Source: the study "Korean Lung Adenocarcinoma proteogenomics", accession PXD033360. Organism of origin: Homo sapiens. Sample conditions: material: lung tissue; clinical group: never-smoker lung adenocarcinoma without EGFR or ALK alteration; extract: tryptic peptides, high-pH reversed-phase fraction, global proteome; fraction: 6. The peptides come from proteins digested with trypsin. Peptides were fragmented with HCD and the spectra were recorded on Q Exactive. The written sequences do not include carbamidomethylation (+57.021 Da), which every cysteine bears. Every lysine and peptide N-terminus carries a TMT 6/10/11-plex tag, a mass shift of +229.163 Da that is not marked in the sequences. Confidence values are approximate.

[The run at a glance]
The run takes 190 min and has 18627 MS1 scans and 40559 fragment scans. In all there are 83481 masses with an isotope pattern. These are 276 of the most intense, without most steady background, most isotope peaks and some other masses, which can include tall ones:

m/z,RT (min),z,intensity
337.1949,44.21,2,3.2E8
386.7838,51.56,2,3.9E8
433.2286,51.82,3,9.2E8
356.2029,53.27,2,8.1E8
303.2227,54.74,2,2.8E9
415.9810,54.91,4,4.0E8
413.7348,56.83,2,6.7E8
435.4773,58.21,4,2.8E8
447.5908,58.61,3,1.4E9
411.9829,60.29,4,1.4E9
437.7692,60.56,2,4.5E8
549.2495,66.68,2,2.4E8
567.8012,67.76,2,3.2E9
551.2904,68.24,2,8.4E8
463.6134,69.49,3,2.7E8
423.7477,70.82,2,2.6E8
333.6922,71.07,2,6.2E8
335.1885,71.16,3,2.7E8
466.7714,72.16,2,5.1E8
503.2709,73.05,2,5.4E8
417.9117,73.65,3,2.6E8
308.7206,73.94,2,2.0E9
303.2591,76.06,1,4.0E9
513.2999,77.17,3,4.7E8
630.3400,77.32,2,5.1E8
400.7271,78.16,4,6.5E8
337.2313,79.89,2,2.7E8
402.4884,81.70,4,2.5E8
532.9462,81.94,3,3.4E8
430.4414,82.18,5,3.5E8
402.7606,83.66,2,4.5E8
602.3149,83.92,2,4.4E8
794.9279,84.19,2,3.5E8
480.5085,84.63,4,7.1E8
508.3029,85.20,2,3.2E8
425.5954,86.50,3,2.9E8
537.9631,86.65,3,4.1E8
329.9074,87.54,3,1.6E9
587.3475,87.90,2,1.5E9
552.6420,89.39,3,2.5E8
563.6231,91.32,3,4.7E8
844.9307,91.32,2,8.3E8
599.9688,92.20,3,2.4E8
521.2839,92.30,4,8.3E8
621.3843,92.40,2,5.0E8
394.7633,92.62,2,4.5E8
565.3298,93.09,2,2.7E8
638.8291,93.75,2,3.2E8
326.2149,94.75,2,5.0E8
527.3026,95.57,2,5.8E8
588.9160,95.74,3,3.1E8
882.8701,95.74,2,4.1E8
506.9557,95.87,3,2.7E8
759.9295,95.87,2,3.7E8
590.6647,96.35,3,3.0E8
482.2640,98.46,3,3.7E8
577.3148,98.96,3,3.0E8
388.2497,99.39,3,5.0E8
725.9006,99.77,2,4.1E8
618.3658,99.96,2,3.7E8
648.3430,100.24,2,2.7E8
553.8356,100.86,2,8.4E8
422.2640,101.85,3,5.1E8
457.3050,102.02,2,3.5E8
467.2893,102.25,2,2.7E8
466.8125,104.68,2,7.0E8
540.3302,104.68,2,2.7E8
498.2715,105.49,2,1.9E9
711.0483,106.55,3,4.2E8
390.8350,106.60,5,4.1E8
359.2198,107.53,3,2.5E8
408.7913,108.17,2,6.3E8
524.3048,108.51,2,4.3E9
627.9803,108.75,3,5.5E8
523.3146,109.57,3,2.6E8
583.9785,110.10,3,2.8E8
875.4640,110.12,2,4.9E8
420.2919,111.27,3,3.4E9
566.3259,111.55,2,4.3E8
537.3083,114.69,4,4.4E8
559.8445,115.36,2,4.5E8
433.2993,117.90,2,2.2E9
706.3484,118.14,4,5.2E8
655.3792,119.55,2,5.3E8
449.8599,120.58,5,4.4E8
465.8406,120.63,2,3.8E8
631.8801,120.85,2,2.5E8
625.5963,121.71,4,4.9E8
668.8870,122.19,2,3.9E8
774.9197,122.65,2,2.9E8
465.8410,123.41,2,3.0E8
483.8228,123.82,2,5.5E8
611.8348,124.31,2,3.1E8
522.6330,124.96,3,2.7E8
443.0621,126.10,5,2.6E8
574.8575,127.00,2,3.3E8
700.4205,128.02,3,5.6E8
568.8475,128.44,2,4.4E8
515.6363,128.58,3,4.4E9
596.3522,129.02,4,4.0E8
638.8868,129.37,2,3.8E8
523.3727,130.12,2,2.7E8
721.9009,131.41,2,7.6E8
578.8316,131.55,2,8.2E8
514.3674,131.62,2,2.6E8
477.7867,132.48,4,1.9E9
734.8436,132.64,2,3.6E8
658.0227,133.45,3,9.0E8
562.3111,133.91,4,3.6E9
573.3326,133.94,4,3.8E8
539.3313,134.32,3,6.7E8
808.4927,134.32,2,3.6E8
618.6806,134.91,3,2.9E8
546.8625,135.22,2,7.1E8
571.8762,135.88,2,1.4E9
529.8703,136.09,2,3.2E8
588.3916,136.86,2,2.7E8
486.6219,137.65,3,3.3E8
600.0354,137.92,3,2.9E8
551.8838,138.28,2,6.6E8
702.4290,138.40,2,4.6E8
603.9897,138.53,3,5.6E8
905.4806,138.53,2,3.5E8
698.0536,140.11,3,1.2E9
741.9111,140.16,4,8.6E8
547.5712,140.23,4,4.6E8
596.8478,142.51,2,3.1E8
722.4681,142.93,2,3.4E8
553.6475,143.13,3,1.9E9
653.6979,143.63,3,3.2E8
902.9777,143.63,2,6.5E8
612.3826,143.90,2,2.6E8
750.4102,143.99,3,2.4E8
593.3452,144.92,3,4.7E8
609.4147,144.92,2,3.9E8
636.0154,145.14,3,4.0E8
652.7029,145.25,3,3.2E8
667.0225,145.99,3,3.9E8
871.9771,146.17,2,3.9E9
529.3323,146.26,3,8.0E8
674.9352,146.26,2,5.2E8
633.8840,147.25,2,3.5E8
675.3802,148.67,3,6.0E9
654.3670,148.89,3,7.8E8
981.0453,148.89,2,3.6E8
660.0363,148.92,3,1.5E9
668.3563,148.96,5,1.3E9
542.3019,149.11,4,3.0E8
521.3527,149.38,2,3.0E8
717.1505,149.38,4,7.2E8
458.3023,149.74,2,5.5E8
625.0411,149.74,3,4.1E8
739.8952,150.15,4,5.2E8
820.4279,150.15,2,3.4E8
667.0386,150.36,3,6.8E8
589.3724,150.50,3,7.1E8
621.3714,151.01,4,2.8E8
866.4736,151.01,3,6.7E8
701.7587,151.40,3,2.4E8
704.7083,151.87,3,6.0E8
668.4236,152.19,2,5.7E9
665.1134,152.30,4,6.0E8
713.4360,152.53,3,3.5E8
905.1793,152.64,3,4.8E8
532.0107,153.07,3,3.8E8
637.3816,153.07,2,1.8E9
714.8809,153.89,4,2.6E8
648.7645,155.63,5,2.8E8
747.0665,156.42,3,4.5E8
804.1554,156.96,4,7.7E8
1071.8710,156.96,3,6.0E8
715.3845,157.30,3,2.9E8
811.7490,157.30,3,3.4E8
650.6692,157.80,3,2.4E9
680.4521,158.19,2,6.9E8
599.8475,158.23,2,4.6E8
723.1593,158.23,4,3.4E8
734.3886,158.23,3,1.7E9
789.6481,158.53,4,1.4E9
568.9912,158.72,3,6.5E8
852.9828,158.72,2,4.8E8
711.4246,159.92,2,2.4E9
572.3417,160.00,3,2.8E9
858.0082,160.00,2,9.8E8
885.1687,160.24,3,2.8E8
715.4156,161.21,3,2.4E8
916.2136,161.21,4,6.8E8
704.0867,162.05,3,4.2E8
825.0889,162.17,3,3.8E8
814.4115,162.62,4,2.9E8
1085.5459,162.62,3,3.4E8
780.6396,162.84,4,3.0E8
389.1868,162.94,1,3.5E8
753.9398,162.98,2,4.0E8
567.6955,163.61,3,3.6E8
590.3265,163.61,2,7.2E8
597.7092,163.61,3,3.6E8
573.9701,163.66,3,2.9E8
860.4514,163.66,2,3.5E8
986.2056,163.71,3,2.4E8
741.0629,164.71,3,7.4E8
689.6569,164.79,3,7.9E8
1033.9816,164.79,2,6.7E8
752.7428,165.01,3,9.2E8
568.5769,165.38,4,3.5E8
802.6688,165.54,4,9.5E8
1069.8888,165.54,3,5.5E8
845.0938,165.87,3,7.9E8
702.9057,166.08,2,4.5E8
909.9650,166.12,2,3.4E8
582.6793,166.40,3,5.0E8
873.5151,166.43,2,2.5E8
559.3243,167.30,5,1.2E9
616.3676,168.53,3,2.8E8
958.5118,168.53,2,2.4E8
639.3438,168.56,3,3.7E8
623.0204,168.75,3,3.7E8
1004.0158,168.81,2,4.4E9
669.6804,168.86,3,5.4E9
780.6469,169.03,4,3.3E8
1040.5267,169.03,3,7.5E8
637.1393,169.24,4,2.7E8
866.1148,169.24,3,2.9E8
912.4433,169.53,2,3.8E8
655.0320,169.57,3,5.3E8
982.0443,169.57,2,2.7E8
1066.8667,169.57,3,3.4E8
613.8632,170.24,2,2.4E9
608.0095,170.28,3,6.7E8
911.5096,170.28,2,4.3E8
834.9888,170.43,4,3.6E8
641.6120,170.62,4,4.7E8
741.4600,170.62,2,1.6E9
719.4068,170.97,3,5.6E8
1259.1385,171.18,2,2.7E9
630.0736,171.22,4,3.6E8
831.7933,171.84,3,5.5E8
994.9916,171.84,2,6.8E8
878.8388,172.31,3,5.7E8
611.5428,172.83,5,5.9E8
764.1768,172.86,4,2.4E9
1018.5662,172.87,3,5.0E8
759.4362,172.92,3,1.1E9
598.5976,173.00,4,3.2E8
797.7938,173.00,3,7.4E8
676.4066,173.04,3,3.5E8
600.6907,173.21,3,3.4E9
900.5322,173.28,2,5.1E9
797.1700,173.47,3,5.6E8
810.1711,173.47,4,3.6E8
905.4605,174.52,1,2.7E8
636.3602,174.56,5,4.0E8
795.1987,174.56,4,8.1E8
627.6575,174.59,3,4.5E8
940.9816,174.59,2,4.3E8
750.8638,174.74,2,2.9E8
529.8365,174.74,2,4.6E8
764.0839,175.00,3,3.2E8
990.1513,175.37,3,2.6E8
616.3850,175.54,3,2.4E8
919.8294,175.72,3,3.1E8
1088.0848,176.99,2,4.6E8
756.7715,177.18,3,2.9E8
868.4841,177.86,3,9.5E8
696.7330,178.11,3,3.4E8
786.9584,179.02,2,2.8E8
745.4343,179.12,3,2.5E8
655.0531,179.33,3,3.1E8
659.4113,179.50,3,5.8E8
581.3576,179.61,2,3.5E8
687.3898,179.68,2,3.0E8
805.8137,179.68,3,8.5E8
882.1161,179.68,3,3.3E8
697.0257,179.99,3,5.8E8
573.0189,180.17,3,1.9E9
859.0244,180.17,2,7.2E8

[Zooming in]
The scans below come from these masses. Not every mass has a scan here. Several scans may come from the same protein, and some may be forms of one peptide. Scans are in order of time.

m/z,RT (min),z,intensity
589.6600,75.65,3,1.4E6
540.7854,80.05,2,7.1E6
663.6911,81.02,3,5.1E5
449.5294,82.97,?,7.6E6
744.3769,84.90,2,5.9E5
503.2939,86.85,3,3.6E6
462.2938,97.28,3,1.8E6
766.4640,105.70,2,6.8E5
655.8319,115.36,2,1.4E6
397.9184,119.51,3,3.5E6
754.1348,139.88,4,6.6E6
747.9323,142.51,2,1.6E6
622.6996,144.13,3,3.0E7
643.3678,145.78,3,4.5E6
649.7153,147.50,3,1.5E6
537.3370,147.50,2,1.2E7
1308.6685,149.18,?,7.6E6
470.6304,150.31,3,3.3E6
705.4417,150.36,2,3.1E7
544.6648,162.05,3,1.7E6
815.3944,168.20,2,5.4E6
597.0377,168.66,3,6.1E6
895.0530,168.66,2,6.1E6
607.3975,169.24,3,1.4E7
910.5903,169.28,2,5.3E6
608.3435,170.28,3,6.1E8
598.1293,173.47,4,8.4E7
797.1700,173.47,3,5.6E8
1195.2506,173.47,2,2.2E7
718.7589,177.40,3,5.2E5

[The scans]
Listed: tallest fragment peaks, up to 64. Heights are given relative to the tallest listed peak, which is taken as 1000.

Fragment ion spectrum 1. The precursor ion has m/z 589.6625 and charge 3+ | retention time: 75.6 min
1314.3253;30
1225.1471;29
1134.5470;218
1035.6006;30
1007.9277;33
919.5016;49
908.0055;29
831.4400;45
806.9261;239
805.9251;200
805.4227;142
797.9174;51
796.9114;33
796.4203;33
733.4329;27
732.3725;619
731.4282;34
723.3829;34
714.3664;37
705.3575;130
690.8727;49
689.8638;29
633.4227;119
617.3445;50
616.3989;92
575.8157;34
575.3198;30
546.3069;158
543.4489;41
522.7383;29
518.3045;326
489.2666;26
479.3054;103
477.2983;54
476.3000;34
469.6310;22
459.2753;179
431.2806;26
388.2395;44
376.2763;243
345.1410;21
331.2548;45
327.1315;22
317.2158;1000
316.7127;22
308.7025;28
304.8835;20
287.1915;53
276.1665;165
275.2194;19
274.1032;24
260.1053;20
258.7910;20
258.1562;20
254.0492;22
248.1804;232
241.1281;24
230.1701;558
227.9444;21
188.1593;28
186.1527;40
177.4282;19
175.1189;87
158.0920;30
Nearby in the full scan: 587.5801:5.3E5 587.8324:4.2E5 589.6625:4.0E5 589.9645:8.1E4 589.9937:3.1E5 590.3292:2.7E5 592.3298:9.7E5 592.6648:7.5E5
Fragment matches: tag ion (230.1701), internal-TR (258.1562), internal-SAD (274.1032), b1 (287.1915), y3-NH3++ (308.7025), y3++ (317.2158), internal-ASAD (345.1410), y1 (376.2763), b2 (388.2395), a3 (431.2806), b3 (459.2753), y7++ (518.3045), b4 (546.3069), y8++ (575.8157), y3-NH3 (616.3989), b5 (617.3445), y3 (633.4227), b6-H2O (714.3664), y4-NH3 (731.4282), b6 (732.3725), b7 (831.4400), y6-NH3 (919.5016), y7 (1035.6006), b10 (1134.5470)
Possible sequences:
1. GTASADVSTDTRK | 99%

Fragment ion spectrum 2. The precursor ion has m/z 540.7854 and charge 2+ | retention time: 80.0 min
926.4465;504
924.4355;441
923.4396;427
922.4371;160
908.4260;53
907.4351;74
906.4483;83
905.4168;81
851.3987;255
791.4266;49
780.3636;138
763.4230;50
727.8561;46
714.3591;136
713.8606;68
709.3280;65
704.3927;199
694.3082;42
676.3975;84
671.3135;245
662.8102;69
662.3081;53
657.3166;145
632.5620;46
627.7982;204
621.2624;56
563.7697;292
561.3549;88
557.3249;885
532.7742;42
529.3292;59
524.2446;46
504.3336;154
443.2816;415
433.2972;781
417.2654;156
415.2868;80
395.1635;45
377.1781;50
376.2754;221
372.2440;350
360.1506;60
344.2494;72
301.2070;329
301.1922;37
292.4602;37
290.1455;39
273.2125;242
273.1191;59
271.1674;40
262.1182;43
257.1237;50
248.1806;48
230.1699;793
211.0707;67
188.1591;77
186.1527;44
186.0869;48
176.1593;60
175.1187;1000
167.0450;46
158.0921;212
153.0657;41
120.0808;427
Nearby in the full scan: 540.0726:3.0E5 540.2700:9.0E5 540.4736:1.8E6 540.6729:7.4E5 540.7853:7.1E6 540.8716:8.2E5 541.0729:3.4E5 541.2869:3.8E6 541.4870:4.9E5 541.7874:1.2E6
Fragment matches: immonium F (120.0808), y1-NH3 (158.0921), y1 (175.1187), internal-AN (186.0869), tag ion (230.1699), internal-AAN (257.1237), internal-NF (262.1182), y2-NH3 (273.1191), a1 (273.2125), y2 (290.1455), b1 (301.2070), a2 (344.2494), y3-NH3 (360.1506), b2 (372.2440), y3 (377.1781), a3 (415.2868), b3 (443.2816), y4 (524.2446), a4 (529.3292), b4 (557.3249), y5-NH3 (621.2624), a5 (676.3975), b5 (704.3927), y6 (709.3280), y7 (780.3636), b6 (791.4266), b7 (906.4483)
Possible sequences:
1. AAANFSDR | 99%

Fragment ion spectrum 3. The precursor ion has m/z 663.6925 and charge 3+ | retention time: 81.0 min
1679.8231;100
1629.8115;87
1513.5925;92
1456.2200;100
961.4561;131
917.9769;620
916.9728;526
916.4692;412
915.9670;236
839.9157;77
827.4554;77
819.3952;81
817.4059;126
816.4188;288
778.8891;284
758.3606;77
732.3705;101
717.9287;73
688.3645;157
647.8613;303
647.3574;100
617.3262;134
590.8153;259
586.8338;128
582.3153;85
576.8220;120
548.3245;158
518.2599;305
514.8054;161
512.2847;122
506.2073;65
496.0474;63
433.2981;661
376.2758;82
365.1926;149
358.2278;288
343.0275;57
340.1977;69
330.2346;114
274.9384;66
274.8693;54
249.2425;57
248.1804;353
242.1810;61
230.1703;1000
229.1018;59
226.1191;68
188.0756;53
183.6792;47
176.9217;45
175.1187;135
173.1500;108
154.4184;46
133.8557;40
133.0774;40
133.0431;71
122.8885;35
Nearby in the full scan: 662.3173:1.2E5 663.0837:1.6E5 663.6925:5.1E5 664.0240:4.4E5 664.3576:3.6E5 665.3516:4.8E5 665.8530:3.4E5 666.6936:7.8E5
Fragment matches: immonium C(cam) (133.0431), tag ion (230.1703), a1 (330.2346), b1 (358.2278), y1 (376.2758), y2 (433.2981), y7++ (514.8054), b2 (518.2599), y3 (548.3245), y9++ (586.8338), b3 (617.3262), b4 (688.3645), b12++ (778.8891), y13++ (816.4188), b5 (817.4059), b7 (961.4561)
Possible sequences:
1. QCVAEGSPQRVN[Deamidated]GK | 99%

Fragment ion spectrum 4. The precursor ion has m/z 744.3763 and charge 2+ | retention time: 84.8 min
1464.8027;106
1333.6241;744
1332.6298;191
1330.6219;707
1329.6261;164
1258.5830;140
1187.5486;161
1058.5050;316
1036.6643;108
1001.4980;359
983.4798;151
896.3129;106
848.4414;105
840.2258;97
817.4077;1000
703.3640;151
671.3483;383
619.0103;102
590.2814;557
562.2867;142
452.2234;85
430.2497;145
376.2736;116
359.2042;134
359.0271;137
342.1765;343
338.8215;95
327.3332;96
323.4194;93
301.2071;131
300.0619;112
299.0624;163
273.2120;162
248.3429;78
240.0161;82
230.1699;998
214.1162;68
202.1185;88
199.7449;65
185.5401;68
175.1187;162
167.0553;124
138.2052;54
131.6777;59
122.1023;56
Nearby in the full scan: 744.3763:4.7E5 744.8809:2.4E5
Fragment matches: y1 (175.1187), tag ion (230.1699), a1 (273.2120), b1 (301.2071), y3-NH3 (342.1765), y3 (359.2042), b2 (430.2497), a3 (562.2867), b3 (590.2814), y6 (671.3483), b4 (703.3640), b5 (817.4077), b7-H2O (983.4798), b7 (1001.4980), y9 (1058.5050), y10 (1187.5486)
Possible sequences:
1. AECLNPSQPSR | 99%

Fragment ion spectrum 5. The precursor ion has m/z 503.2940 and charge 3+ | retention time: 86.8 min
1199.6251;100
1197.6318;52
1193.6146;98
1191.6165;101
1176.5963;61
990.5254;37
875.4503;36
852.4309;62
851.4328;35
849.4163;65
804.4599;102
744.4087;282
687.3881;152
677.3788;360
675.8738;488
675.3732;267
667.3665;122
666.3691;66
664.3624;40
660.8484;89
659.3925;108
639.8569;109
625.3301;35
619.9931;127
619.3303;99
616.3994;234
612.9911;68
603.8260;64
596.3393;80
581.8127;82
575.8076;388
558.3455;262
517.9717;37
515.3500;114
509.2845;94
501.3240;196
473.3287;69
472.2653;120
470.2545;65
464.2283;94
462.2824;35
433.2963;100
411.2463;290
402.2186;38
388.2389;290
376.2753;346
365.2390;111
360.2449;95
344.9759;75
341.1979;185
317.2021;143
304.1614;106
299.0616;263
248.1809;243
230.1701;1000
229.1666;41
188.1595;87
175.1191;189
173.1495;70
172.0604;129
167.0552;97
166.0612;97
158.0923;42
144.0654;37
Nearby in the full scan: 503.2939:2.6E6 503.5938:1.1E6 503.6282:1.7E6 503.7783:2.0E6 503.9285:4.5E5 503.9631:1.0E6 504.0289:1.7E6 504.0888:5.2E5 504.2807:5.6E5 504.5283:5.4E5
Fragment matches: tag ion (230.1701), b1 (317.2021), a2 (360.2449), y1 (376.2753), b2 (388.2389), y5++ (411.2463), a3 (473.3287), b3 (501.3240), y2-NH3 (515.3500), b4 (558.3455), y9++ (596.3393), y3-NH3 (616.3994), a5 (659.3925), b5 (687.3881), b6 (744.4087), y5-NH3 (804.4599), b7 (875.4503), y7-NH3 (990.5254)
Possible sequences:
1. SAIGEGMTRK | 99%

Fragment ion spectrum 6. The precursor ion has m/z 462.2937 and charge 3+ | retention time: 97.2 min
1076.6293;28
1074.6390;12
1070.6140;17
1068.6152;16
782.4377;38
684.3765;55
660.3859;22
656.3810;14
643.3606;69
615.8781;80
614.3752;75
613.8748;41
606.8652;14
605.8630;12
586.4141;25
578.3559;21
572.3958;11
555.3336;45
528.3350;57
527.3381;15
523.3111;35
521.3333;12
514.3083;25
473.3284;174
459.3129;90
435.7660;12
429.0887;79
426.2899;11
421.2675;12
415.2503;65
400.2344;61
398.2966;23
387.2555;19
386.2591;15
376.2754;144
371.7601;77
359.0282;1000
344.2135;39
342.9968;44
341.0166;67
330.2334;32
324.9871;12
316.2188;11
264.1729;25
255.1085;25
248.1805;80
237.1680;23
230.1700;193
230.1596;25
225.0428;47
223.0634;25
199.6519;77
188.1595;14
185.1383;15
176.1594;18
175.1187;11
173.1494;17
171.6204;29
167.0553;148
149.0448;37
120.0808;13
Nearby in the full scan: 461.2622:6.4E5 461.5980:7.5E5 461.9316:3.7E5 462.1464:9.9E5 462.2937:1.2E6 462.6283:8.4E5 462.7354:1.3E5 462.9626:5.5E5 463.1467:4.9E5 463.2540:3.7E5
Fragment matches: tag ion (230.1700), y2++ (237.1680), a1 (316.2188), b1 (344.2135), y4++ (371.7601), y1 (376.2754), a2 (387.2555), b5++ (400.2344), b2 (415.2503), y2 (473.3284), y7++ (521.3333), b3 (528.3350), y3 (586.4141), b4 (643.3606), b5-NH3 (782.4377)
Possible sequences:
1. NAIDRLPK | 99%

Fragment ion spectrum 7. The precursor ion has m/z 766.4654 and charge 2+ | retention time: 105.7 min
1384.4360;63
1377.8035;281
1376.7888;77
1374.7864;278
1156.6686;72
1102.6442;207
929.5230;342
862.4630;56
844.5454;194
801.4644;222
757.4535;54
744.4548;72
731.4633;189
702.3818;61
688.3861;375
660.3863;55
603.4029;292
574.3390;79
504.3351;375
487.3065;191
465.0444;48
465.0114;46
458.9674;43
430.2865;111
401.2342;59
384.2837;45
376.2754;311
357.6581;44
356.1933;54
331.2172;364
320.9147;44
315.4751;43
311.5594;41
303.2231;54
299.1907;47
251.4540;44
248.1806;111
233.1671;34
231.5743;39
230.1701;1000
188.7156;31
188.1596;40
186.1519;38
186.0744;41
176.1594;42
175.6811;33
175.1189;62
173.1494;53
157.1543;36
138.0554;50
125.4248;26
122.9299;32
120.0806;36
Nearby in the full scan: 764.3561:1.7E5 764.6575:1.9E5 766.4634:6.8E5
Fragment matches: tag ion (230.1701), a1 (303.2231), b1 (331.2172), internal-NIQ (356.1933), y1 (376.2754), b2 (430.2865), b3 (487.3065), y2 (504.3351), b4 (574.3390), y3 (603.4029), a5 (660.3863), b5 (688.3861), y4 (731.4633), prec-H2O++ (757.4535), b6 (801.4644), y5 (844.5454), b7 (929.5230), y8 (1102.6442)
Possible sequences:
1. TVGSNIQVQK | 99%

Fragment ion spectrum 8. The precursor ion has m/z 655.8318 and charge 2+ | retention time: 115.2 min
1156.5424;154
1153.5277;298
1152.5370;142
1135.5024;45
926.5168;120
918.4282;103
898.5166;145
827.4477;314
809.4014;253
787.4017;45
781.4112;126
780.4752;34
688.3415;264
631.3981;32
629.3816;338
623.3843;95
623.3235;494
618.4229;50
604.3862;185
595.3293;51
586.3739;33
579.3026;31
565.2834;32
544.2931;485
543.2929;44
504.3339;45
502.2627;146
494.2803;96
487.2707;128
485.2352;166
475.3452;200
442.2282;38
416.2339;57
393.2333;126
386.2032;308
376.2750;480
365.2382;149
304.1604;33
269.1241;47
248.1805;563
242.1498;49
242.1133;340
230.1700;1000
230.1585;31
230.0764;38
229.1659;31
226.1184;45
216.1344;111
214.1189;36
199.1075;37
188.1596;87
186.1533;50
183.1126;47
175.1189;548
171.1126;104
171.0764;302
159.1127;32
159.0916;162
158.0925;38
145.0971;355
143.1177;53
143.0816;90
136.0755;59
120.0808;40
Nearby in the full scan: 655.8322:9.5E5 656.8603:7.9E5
Fragment matches: immonium Y (136.0755), y1-NH3 (158.0925), immonium W (159.0916), y1 (175.1189), tag ion (230.1700), y2 (304.1604), a1 (365.2382), b1 (393.2333), y4-NH3 (485.2352), b2 (494.2803), y4 (502.2627), a3 (595.3293), b3 (623.3235), y5 (688.3415), a4 (781.4112), b4 (809.4014), y7 (918.4282)
Possible sequences:
1. YTEWPTER | 99%

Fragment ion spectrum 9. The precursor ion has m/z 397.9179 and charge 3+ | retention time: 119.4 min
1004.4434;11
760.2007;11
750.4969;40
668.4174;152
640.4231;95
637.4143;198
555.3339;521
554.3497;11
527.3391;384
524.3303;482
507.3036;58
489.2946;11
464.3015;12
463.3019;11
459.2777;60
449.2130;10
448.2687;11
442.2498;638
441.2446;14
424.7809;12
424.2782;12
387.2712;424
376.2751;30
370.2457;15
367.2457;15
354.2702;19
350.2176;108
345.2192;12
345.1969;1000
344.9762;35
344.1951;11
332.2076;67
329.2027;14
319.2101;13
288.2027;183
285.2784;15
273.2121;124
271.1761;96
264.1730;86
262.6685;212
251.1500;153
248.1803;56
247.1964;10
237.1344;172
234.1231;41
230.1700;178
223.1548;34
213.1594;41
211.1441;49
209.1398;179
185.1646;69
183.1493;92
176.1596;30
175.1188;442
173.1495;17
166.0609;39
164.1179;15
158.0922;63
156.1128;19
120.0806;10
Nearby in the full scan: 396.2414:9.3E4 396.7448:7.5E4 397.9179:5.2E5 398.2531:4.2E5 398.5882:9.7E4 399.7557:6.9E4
Fragment matches: y1-NH3 (158.0922), y1 (175.1188), internal-PI-CO (183.1493), internal-VL-CO (185.1646), internal-HV-CO (209.1398), internal-PI (211.1441), internal-VL (213.1594), internal-LH-CO (223.1548), tag ion (230.1700), internal-HV (237.1344), internal-LH (251.1500), y4++ (262.6685), y2-NH3 (271.1761), y2 (288.2027), y5++ (319.2101), b1 (345.1969), internal-LHV (350.2176), y3-NH3 (370.2457), y3 (387.2712), y7++ (424.2782), y7++ isotope (424.7809), b2 (442.2498), internal-ILHV (463.3019), y4-NH3 (507.3036), y4 (524.3303), a3 (527.3391), b3 (555.3339), y5 (637.4143), a4 (640.4231), b4 (668.4174), y6 (750.4969)
Possible sequences:
1. DPILHVLR | 99%

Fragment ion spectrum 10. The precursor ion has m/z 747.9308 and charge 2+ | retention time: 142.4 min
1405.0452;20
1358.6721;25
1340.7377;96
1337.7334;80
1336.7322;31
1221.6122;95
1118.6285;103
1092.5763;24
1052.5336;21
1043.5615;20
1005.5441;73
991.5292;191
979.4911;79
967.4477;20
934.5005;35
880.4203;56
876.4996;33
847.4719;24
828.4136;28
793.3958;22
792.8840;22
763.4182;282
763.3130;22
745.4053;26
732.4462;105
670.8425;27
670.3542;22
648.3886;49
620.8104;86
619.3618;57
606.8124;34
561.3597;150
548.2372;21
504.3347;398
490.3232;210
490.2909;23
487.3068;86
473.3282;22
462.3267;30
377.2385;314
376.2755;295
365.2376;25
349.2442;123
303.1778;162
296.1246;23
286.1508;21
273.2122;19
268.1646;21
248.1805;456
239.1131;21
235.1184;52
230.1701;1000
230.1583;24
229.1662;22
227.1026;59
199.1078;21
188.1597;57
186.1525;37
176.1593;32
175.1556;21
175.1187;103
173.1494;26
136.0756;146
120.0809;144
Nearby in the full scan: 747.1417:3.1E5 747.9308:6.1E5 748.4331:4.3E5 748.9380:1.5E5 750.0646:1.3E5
Fragment matches: immonium F (120.0809), tag ion (230.1701), a1 (349.2442), y1 (376.2755), b1 (377.2385), a2 (462.3267), y2-NH3 (487.3068), b2 (490.3232), y2 (504.3347), b3 (561.3597), y3 (619.3618), b4 (648.3886), y4 (732.4462), b5-H2O (745.4053), b5 (763.4182), y5 (847.4719), b6 (876.4996), y6 (934.5005), b7 (991.5292), y7 (1005.5441), y8 (1118.6285)
Possible sequences:
1. FLASDLDQK | 99%

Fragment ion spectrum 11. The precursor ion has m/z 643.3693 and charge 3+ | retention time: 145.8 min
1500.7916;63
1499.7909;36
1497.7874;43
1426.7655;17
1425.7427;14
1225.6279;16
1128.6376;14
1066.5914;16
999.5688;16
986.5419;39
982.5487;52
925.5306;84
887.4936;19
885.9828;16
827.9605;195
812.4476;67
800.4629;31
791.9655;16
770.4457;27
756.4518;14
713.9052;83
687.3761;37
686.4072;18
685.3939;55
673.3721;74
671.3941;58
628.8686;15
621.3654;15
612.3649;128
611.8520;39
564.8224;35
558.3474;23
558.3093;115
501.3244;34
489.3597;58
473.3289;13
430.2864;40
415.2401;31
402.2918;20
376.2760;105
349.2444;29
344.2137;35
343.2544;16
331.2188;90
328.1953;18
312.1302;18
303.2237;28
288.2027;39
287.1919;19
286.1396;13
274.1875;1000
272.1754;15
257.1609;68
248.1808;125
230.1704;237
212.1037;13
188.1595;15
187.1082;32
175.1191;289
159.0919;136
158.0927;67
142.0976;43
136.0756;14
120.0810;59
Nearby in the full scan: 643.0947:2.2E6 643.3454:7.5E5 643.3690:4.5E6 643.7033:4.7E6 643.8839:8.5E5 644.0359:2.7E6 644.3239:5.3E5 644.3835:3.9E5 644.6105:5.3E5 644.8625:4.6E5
Fragment matches: y1-NH3 (158.0927), immonium W (159.0919), y1 (175.1191), tag ion (230.1704), y2-NH3 (257.1609), y2 (274.1875), internal-GID (286.1396), a1 (303.2237), b1 (331.2188), a2 (402.2918), b6++ (415.2401), b2 (430.2864), a3 (473.3289), b3 (501.3244), b4 (558.3474), b8++ (564.8224), b9-H2O++ (612.3649), b9++ (621.3654), b5 (673.3721), b10++ (685.3939), y6 (687.3761), b11++ (713.9052), b12++ (770.4457), y7 (800.4629), b6-NH3 (812.4476), b13++ (827.9605), b7-NH3 (925.5306), y8 (986.5419), b8 (1128.6376)
Possible sequences:
1. TVAGDRLWLQGIDVR | 99%

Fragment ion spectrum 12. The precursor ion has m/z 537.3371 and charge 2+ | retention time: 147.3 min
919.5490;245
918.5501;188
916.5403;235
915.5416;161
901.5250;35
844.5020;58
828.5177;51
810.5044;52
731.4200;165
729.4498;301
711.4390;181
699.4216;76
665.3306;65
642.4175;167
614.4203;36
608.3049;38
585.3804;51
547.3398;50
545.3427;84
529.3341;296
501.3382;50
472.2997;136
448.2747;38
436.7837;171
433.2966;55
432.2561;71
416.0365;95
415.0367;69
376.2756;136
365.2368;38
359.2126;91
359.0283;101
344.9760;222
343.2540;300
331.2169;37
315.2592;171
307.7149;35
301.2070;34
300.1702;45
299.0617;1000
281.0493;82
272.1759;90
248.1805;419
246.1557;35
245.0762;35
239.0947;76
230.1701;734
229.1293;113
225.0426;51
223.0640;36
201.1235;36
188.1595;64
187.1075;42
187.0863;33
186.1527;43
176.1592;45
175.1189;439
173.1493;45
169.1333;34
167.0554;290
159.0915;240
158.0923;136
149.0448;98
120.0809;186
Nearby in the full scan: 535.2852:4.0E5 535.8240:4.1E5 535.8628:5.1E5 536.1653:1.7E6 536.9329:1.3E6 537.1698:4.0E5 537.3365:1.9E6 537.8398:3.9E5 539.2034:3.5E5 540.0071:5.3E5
Fragment matches: y1-NH3 (158.0923), immonium W (159.0915), y1 (175.1189), y2-NH3 (229.1293), tag ion (230.1701), y2 (246.1557), a1 (315.2592), b1 (343.2540), y4 (432.2561), a2 (501.3382), b2 (529.3341), y5 (545.3427), a3 (614.4203), b3 (642.4175), b4-H2O (711.4390), b4 (729.4498), y6 (731.4200), b5-H2O (810.5044), b5 (828.5177)
Possible sequences:
1. LWISVAR | 99%

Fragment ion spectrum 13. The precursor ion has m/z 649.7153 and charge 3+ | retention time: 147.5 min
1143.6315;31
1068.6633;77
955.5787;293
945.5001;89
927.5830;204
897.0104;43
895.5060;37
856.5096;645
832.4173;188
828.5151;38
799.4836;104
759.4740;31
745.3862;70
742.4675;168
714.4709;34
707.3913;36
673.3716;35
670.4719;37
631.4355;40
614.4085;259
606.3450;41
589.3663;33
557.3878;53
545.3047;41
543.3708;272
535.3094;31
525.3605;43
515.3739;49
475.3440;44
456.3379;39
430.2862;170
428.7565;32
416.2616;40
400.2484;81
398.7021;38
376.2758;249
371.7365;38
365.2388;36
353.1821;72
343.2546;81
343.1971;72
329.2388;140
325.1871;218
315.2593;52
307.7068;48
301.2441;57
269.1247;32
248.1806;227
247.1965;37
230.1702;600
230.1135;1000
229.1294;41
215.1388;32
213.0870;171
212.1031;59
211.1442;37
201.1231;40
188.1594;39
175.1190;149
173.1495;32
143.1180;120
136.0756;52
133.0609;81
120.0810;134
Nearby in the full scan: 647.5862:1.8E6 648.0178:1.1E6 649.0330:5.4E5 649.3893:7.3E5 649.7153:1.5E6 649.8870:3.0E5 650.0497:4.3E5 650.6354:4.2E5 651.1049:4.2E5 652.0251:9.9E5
Fragment matches: tag ion (230.1702), a1 (315.2593), b1 (343.2546), y1 (376.2758), b2 (456.3379), y2 (475.3440), b3 (557.3878), b4 (670.4719), b6 (927.5830)
Possible sequences:
1. IITLQEEMERVK | 99%

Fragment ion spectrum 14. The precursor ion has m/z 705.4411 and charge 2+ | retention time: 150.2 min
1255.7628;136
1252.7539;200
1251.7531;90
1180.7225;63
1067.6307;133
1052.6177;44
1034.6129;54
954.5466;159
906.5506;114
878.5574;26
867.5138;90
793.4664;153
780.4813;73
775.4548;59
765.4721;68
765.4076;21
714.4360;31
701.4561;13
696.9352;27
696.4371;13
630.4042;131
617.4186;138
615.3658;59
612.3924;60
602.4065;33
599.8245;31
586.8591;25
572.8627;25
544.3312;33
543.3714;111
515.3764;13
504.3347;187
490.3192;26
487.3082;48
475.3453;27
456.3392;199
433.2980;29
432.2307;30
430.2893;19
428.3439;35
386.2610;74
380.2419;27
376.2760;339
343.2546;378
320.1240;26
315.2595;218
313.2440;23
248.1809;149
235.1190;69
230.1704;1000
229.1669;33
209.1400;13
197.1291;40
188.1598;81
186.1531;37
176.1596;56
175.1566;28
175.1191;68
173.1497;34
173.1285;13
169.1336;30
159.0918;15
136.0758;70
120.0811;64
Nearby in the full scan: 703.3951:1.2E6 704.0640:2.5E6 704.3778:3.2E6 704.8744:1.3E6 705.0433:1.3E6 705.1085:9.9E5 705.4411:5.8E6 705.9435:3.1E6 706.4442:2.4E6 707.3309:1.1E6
Fragment matches: immonium Y (136.0758), tag ion (230.1704), a1 (315.2595), b1 (343.2546), y1 (376.2760), a2 (428.3439), b2 (456.3392), y2-NH3 (487.3082), y2 (504.3347), a3 (515.3764), b3 (543.3714), a4 (602.4065), b4-H2O (612.3924), y3 (617.4186), b4 (630.4042), prec-H2O++ (696.4371), prec-NH3++ (696.9352), a5 (765.4721), b5-H2O (775.4548), y4 (780.4813), b5 (793.4664), y5 (867.5138), a6 (878.5574), b6 (906.5506), y6 (954.5466), b7 (1034.6129), y7 (1067.6307)
Possible sequences:
1. LLSSYLQK | 99%

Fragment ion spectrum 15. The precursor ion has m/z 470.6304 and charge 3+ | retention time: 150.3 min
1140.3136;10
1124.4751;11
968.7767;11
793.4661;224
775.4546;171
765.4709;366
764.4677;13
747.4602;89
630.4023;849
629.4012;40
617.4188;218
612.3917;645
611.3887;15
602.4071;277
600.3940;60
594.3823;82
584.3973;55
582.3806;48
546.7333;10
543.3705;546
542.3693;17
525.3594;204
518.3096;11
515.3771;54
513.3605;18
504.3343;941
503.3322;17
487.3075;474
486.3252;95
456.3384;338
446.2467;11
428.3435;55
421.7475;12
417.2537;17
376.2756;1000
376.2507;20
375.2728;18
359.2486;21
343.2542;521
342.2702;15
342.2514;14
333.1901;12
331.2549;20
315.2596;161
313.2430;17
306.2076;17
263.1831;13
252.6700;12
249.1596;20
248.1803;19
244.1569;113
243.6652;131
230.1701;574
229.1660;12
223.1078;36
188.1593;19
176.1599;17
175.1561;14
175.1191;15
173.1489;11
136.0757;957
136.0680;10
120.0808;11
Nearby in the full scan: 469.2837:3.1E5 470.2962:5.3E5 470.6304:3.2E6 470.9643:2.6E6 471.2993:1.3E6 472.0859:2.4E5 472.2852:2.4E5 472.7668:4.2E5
Same neutral mass as scan 14, at another charge and at about the same time. Shared peaks include that scan's b1, b2, b3, b4, b5, y1, y2 and y3.
Fragment matches: immonium Y (136.0757), tag ion (230.1701), y2-NH3++ (244.1569), y2++ (252.6700), a1 (315.2596), b1 (343.2542), y1-NH3 (359.2486), y1 (376.2756), a2 (428.3435), b2 (456.3384), y2-H2O (486.3252), y2-NH3 (487.3075), y2 (504.3343), a3 (515.3771), b3-H2O (525.3594), b3 (543.3705), y3-NH3 (600.3940), a4 (602.4071), b4-H2O (612.3917), y3 (617.4188), b4 (630.4023), a5 (765.4709), b5-H2O (775.4546), b5 (793.4661)
Possible sequences:
1. LLSSYLQK | 99%

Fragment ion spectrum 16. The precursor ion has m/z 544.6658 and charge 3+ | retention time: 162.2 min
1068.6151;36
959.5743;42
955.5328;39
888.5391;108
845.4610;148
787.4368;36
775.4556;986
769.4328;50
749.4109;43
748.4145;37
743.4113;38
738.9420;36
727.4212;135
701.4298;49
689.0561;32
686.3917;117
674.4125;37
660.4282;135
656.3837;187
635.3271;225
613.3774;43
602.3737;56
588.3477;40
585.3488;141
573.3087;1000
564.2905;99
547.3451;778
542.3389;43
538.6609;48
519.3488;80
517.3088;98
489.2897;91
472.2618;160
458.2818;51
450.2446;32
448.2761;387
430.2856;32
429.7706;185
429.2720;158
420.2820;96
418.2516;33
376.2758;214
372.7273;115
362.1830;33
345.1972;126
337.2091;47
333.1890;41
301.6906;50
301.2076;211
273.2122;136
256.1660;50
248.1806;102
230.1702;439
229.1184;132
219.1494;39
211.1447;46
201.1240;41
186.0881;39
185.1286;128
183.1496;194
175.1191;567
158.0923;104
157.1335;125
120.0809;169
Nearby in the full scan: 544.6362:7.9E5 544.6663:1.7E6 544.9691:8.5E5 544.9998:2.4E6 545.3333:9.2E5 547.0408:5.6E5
Fragment matches: immonium F (120.0809), internal-LA-CO (157.1335), y1-NH3 (158.0923), y1 (175.1191), internal-LA (185.1286), internal-ID-CO (201.1240), internal-ID (229.1184), tag ion (230.1702), internal-LAA (256.1660), a1 (273.2122), b1 (301.2076), y5++ (301.6906), y6++ (337.2091), y7++ (372.7273), y3 (418.2516), a2 (420.2820), y8++ (429.2720), b2 (448.2761), y4-NH3 (472.2618), y4 (489.2897), a3 (519.3488), prec-H2O+++ (538.6609), b3 (547.3451), y5-NH3 (585.3488), y5 (602.3737), y6-NH3 (656.3837), b4 (660.4282), y7-NH3 (727.4212), b5 (775.4556), b6 (888.5391), y9-NH3 (955.5328), b7 (959.5743), y10-NH3 (1068.6151)
Possible sequences:
1. AFVIDLAALASRR | 99%

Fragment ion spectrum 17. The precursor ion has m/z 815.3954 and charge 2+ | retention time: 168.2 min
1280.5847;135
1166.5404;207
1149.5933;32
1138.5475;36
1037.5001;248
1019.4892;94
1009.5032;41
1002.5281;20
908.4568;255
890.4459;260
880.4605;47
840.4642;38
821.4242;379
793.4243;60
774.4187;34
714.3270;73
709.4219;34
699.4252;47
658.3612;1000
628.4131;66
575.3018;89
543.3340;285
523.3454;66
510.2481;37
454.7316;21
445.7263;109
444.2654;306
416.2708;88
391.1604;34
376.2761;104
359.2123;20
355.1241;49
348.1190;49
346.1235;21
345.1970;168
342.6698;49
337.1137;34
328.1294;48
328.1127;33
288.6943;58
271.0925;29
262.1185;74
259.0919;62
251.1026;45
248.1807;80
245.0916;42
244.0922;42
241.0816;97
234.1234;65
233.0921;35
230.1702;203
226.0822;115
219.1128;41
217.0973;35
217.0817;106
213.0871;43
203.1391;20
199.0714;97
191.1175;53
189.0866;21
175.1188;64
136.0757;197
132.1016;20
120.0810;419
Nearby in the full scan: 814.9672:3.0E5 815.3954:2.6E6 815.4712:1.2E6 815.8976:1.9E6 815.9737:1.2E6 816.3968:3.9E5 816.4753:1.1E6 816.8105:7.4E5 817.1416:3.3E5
Fragment matches: immonium F (120.0810), y1 (132.1016), immonium Y (136.0757), internal-SE-CO (189.0866), internal-FA-CO (191.1175), internal-SE-H2O (199.0714), y2 (203.1391), internal-SE (217.0817), internal-FA (219.1128), internal-EN-H2O (226.0822), tag ion (230.1702), internal-YS-H2O (233.0921), internal-NF-CO (234.1234), internal-EE-H2O (241.0816), internal-EN (244.0922), internal-YS (251.1026), internal-EE (259.0919), internal-NF (262.1185), internal-SEE-H2O (328.1127), b1 (345.1970), internal-SEE (346.1235), internal-ENF (391.1604), a2 (416.2708), b2 (444.2654), b3 (543.3340), b4 (658.3612), a5 (793.4243), b5 (821.4242), a6 (880.4605), b6-H2O (890.4459), b6 (908.4568), a7 (1009.5032), b7-H2O (1019.4892), b7 (1037.5001), a8 (1138.5475), b8 (1166.5404), b9 (1280.5847)
Possible sequences:
1. DVVDYSEENFAI | 99%

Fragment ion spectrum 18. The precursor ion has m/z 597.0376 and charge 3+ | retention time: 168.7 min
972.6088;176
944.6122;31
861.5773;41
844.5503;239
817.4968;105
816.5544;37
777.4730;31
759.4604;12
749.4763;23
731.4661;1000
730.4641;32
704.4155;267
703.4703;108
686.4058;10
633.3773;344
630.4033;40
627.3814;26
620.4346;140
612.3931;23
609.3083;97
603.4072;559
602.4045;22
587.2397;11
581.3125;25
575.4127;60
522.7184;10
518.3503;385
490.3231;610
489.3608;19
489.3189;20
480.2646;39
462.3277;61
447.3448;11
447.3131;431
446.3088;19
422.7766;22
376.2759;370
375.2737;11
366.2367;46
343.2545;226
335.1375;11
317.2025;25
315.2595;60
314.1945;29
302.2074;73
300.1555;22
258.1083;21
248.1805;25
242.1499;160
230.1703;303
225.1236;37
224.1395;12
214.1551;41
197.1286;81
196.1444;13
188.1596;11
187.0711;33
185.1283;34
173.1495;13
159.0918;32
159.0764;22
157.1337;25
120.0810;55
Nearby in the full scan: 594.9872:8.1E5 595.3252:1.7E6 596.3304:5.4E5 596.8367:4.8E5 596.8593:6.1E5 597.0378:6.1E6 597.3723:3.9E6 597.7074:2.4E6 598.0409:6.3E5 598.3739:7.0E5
Fragment matches: immonium F (120.0810), internal-LA-CO (157.1337), internal-AD-CO (159.0764), internal-LA (185.1283), internal-AD (187.0711), internal-LQ-CO (214.1551), tag ion (230.1703), internal-LQ (242.1499), internal-ADA (258.1083), internal-LAD (300.1555), a1 (315.2595), b1 (343.2545), y1 (376.2759), y2 (447.3131), a2 (462.3277), b2 (490.3231), y3 (518.3503), a3 (575.4127), b3 (603.4072), y4 (633.3773), y5-H2O (686.4058), a4 (703.4703), y5 (704.4155), b4 (731.4661), a5 (816.5544), y6 (817.4968), b5 (844.5503), a6 (944.6122), b6 (972.6088)
Possible sequences:
1. LFLQLQLADAAK | 99%

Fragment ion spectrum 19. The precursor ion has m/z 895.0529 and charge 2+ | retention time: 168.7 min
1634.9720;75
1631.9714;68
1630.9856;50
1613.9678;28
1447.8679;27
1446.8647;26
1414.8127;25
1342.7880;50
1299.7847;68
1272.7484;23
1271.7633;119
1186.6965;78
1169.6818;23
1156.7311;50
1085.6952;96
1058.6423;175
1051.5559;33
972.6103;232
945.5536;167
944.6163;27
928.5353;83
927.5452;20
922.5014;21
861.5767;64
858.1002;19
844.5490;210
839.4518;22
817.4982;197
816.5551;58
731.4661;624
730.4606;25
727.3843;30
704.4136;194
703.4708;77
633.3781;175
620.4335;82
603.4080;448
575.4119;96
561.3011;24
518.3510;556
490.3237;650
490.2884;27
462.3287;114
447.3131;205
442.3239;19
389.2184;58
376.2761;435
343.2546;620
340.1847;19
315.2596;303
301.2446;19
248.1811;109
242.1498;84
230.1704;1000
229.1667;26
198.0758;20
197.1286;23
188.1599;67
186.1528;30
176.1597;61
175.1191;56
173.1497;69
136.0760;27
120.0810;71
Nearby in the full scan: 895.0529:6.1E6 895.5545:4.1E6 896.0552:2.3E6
The same neutral mass as scan 18, at another charge and at about the same time. The peaks in common include that scan's b5, b6, y1, y2, y3, y4, y5 and y6.
Fragment matches: immonium F (120.0810), tag ion (230.1704), internal-LQ (242.1498), a1 (315.2596), b1 (343.2546), y1 (376.2761), internal-FLQ (389.2184), y2 (447.3131), a2 (462.3287), b2 (490.3237), y3 (518.3510), a3 (575.4119), b3 (603.4080), y4 (633.3781), a4 (703.4708), y5 (704.4136), b4 (731.4661), a5 (816.5551), y6 (817.4982), b5 (844.5490), y7-H2O (927.5452), y7-NH3 (928.5353), a6 (944.6163), y7 (945.5536), b6 (972.6103), y8 (1058.6423), b7 (1085.6952), b8 (1156.7311), y9-NH3 (1169.6818), y9 (1186.6965), b9 (1271.7633), y10 (1299.7847), b10 (1342.7880), y11 (1446.8647), y11 isotope (1447.8679)
Possible sequences:
1. LFLQLQLADAAK | 99%

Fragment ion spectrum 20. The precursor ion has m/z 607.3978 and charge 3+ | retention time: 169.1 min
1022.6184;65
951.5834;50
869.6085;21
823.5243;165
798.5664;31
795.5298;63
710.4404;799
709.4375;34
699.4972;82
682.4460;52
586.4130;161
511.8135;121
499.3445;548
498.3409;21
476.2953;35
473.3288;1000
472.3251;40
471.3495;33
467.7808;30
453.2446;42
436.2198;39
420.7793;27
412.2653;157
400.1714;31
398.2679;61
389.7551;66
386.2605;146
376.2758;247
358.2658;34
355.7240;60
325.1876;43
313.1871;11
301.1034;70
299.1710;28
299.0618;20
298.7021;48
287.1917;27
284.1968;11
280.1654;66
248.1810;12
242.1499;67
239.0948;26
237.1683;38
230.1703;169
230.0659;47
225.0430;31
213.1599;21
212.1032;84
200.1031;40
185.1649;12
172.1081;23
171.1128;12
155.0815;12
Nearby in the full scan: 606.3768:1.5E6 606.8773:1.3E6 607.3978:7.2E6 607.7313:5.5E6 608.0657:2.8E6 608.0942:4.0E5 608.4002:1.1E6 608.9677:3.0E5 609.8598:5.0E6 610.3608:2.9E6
Fragment matches: internal-AV (171.1128), internal-QA-CO (172.1081), internal-VL-CO (185.1649), internal-QA (200.1031), internal-PN (212.1032), internal-VL (213.1599), tag ion (230.1703), y2++ (237.1683), internal-IQ (242.1499), internal-AVL (284.1968), b1 (287.1917), internal-QAV (299.1710), internal-IQA (313.1871), internal-LPN (325.1876), a2 (358.2658), y1 (376.2758), b2 (386.2605), internal-PNIQ (453.2446), a3 (471.3495), y2 (473.3288), b3 (499.3445), y3 (586.4130), a5 (682.4460), y4 (699.4972), b5 (710.4404), a6 (795.5298), y5 (798.5664), b6 (823.5243), y6 (869.6085), b7 (951.5834), b8 (1022.6184)
Possible sequences:
1. GVLPNIQAVLLPK | 99%

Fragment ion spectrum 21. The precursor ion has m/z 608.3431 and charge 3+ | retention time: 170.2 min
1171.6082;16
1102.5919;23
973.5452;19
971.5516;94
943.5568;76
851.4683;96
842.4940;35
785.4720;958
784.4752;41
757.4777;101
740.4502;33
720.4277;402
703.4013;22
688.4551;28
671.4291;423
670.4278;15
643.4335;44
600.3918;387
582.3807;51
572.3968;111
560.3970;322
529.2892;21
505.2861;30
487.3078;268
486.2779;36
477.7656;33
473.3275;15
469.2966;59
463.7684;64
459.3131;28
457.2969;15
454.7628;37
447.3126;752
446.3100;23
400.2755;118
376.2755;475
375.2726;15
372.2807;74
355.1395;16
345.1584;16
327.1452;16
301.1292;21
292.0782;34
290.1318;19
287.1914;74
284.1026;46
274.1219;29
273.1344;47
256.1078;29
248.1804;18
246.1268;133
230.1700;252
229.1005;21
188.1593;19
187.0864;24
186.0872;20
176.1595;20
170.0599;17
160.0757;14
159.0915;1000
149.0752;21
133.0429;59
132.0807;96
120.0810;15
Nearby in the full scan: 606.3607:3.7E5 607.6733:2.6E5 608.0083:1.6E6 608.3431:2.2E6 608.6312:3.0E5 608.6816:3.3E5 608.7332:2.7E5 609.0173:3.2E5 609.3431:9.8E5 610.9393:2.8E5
Fragment matches: -
Possible sequences: not identified

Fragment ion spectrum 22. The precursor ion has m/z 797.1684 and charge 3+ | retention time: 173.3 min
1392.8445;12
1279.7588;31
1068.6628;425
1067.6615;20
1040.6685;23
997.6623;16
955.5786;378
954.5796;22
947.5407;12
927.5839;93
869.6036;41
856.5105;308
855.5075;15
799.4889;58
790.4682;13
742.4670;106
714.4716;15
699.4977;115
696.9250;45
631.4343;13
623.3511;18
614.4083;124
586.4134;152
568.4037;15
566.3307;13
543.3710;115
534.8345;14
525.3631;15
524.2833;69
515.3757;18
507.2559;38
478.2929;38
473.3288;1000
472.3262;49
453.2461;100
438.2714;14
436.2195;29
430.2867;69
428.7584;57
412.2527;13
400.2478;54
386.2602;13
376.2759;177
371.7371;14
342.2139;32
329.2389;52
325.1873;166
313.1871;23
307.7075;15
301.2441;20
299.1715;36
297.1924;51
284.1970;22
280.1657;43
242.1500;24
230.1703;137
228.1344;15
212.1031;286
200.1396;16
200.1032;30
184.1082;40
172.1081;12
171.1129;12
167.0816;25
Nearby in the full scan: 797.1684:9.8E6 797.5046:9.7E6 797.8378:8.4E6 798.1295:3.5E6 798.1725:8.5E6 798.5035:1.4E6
Against scan 20, the neutral mass is about 569.31 Da heavier. Recurring here: that scan's y1, y2, y3, y4 and y6. Moved by the same mass: scan 20's b1 to 856.5105 (b7 here), b2 to 955.5786 (b8 here), b3 to 1068.6628 (b9 here), b5 to 1279.7588 (b11 here), b6 to 1392.8445 (b12 here).
Fragment matches: internal-AV (171.1129), internal-AQ-CO (172.1081), internal-PN-CO (184.1082), internal-AQ (200.1032), internal-NI-CO (200.1396), internal-PN (212.1031), internal-NI (228.1344), tag ion (230.1703), internal-IQ (242.1500), internal-AVL (284.1970), internal-QAV (299.1715), a1 (301.2441), internal-IAQ (313.1871), internal-LPN (325.1873), b1 (329.2389), y1 (376.2759), internal-IQAV (412.2527), b2 (430.2867), internal-LPNI (438.2714), internal-PNIQ (453.2461), y2 (473.3288), a3 (515.3757), internal-PNIQA (524.2833), b3-H2O (525.3631), b3 (543.3710), y3-H2O (568.4037), y3 (586.4134), b4 (614.4083), internal-PNIQAV (623.3511), y4 (699.4977), a5 (714.4716), b5 (742.4670), b6 (799.4889), b7 (856.5105), y6 (869.6036), a8 (927.5839), b8 (955.5786), y7 (997.6623), a9 (1040.6685), b9 (1068.6628), b11 (1279.7588), b12 (1392.8445)
Possible sequences:
1. VTIAQGGVLPNIQAVLLPK | 99%

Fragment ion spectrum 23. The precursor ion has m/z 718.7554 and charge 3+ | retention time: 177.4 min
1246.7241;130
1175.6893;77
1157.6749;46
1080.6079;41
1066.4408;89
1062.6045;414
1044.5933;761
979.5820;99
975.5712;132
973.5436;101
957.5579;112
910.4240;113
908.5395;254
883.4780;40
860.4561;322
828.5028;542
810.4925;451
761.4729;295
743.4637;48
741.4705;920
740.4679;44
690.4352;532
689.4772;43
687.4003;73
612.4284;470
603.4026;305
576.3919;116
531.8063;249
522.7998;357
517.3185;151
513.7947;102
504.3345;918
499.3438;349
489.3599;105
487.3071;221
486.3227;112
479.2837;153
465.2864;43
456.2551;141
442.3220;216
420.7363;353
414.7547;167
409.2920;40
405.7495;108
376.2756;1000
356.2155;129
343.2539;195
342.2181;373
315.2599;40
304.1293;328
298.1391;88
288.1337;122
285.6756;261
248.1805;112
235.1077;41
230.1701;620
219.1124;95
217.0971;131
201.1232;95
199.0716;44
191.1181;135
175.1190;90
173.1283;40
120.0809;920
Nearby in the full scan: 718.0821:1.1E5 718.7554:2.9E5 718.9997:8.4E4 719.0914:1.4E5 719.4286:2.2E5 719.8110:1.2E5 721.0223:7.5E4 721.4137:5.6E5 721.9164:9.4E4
Fragment matches: immonium F (120.0809), internal-SL-CO (173.1283), internal-AF-CO (191.1181), internal-SL (201.1232), internal-SF-H2O (217.0971), internal-AF (219.1124), tag ion (230.1701), internal-SF (235.1077), a1 (315.2599), b1 (343.2539), y1 (376.2756), b2 (442.3220), y2-H2O (486.3227), y2-NH3 (487.3071), b3 (499.3438), y2 (504.3345), y3 (603.4026), b4 (612.4284), y4 (690.4352), b5 (741.4705), y5-H2O (743.4637), y5 (761.4729), b6-H2O (810.4925), b6 (828.5028), y6 (908.5395), b7-H2O (957.5579), b7 (975.5712), y7 (979.5820), b8-H2O (1044.5933), b8 (1062.6045), b9-H2O (1157.6749), b9 (1175.6893), b10 (1246.7241)
Possible sequences:
1. LVGLESFSLAFASVQK | 99%
Probable second peptide in the scan: SSLLDDLLTESEDMAQR (3+, m/z 718.03): y1 (175.1190), b3 (517.3185), b6 (860.4561), b7 (973.5436), y9 (1066.4408)

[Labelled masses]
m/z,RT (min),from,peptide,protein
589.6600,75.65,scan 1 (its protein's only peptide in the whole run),GTASADVSTDTRK,ERCC4 (rests on one peptide)
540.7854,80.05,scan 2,AAANFSDR,CNOT1
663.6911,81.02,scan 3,QCVAEGSPQRVN[Deamidated]GK,NID1
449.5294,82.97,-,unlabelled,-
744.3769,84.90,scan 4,AECLNPSQPSR,NID1
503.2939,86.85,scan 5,SAIGEGMTRK,ATP6V1B2 (or a close relative)
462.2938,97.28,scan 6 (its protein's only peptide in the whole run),NAIDRLPK,ARHGAP15 (rests on one peptide)
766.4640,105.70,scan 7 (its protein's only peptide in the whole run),TVGSNIQVQK,OPHN1 (rests on one peptide)
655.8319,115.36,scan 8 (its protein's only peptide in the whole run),YTEWPTER,ARHGEF12 (rests on one peptide)
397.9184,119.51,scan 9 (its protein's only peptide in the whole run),DPILHVLR,METTL26 (rests on one peptide)
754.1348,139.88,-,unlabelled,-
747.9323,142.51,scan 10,FLASDLDQK,UTP20
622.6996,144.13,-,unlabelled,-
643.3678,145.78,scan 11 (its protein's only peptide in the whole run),TVAGDRLWLQGIDVR,PTPRM (rests on one peptide)
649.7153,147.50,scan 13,IITLQEEMERVK,RUFY3 (or a close relative)
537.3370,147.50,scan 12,LWISVAR,EFTUD2
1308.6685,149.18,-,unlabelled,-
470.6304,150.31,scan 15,LLSSYLQK,DTYMK
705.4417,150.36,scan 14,LLSSYLQK,DTYMK
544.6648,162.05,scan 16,AFVIDLAALASRR,CNOT1
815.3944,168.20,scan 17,DVVDYSEENFAI,ATP6V1B2
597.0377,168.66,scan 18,LFLQLQLADAAK,DTYMK
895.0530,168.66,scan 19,LFLQLQLADAAK,DTYMK
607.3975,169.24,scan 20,GVLPNIQAVLLPK,H2AX (or a close relative)
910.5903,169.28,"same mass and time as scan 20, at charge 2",GVLPNIQAVLLPK,H2AX (or a close relative)
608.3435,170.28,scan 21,unlabelled,-
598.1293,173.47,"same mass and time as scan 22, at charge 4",VTIAQGGVLPNIQAVLLPK,H2AX (or a close relative)
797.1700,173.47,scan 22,VTIAQGGVLPNIQAVLLPK,H2AX (or a close relative)
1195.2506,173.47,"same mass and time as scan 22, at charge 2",VTIAQGGVLPNIQAVLLPK,H2AX (or a close relative)
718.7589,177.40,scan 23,LVGLESFSLAFASVQK,UTP20

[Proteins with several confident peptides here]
- Scans 2 and 16: 2 peptides of CCR4-NOT transcription complex subunit 1 (CNOT1, A5YKK6). These scans cover residues 580-592 and 1182-1189 of its 2376 residues.
- Scans 3 and 4: 2 peptides of Nidogen-1 (NID1, P14543). These scans cover residues 424-437 and 1133-1143 of its 1247 residues.
- Scans 5 and 17: 2 peptides of V-type proton ATPase subunit B, brain isoform (ATP6V1B2, P21281). These scans cover residues 218-229 and 404-413 of its 511 residues. 1 of the peptides could also come from a close relative.
- Scans 10 and 23: 2 peptides of Small subunit processome component 20 homolog (UTP20, O75691). These scans cover residues 2520-2528 and 2703-2718 of its 2785 residues.
- Scans 14, 15, 18 and 19: 2 peptides of Thymidylate kinase (DTYMK, P23919). These scans cover residues 52-59 and 131-142 of its 212 residues.
- Scans 20 and 22: 2 peptides of Histone H2AX (H2AX, P16104). These scans cover residues 101-119 of its 143 residues. Each could also come from a close relative.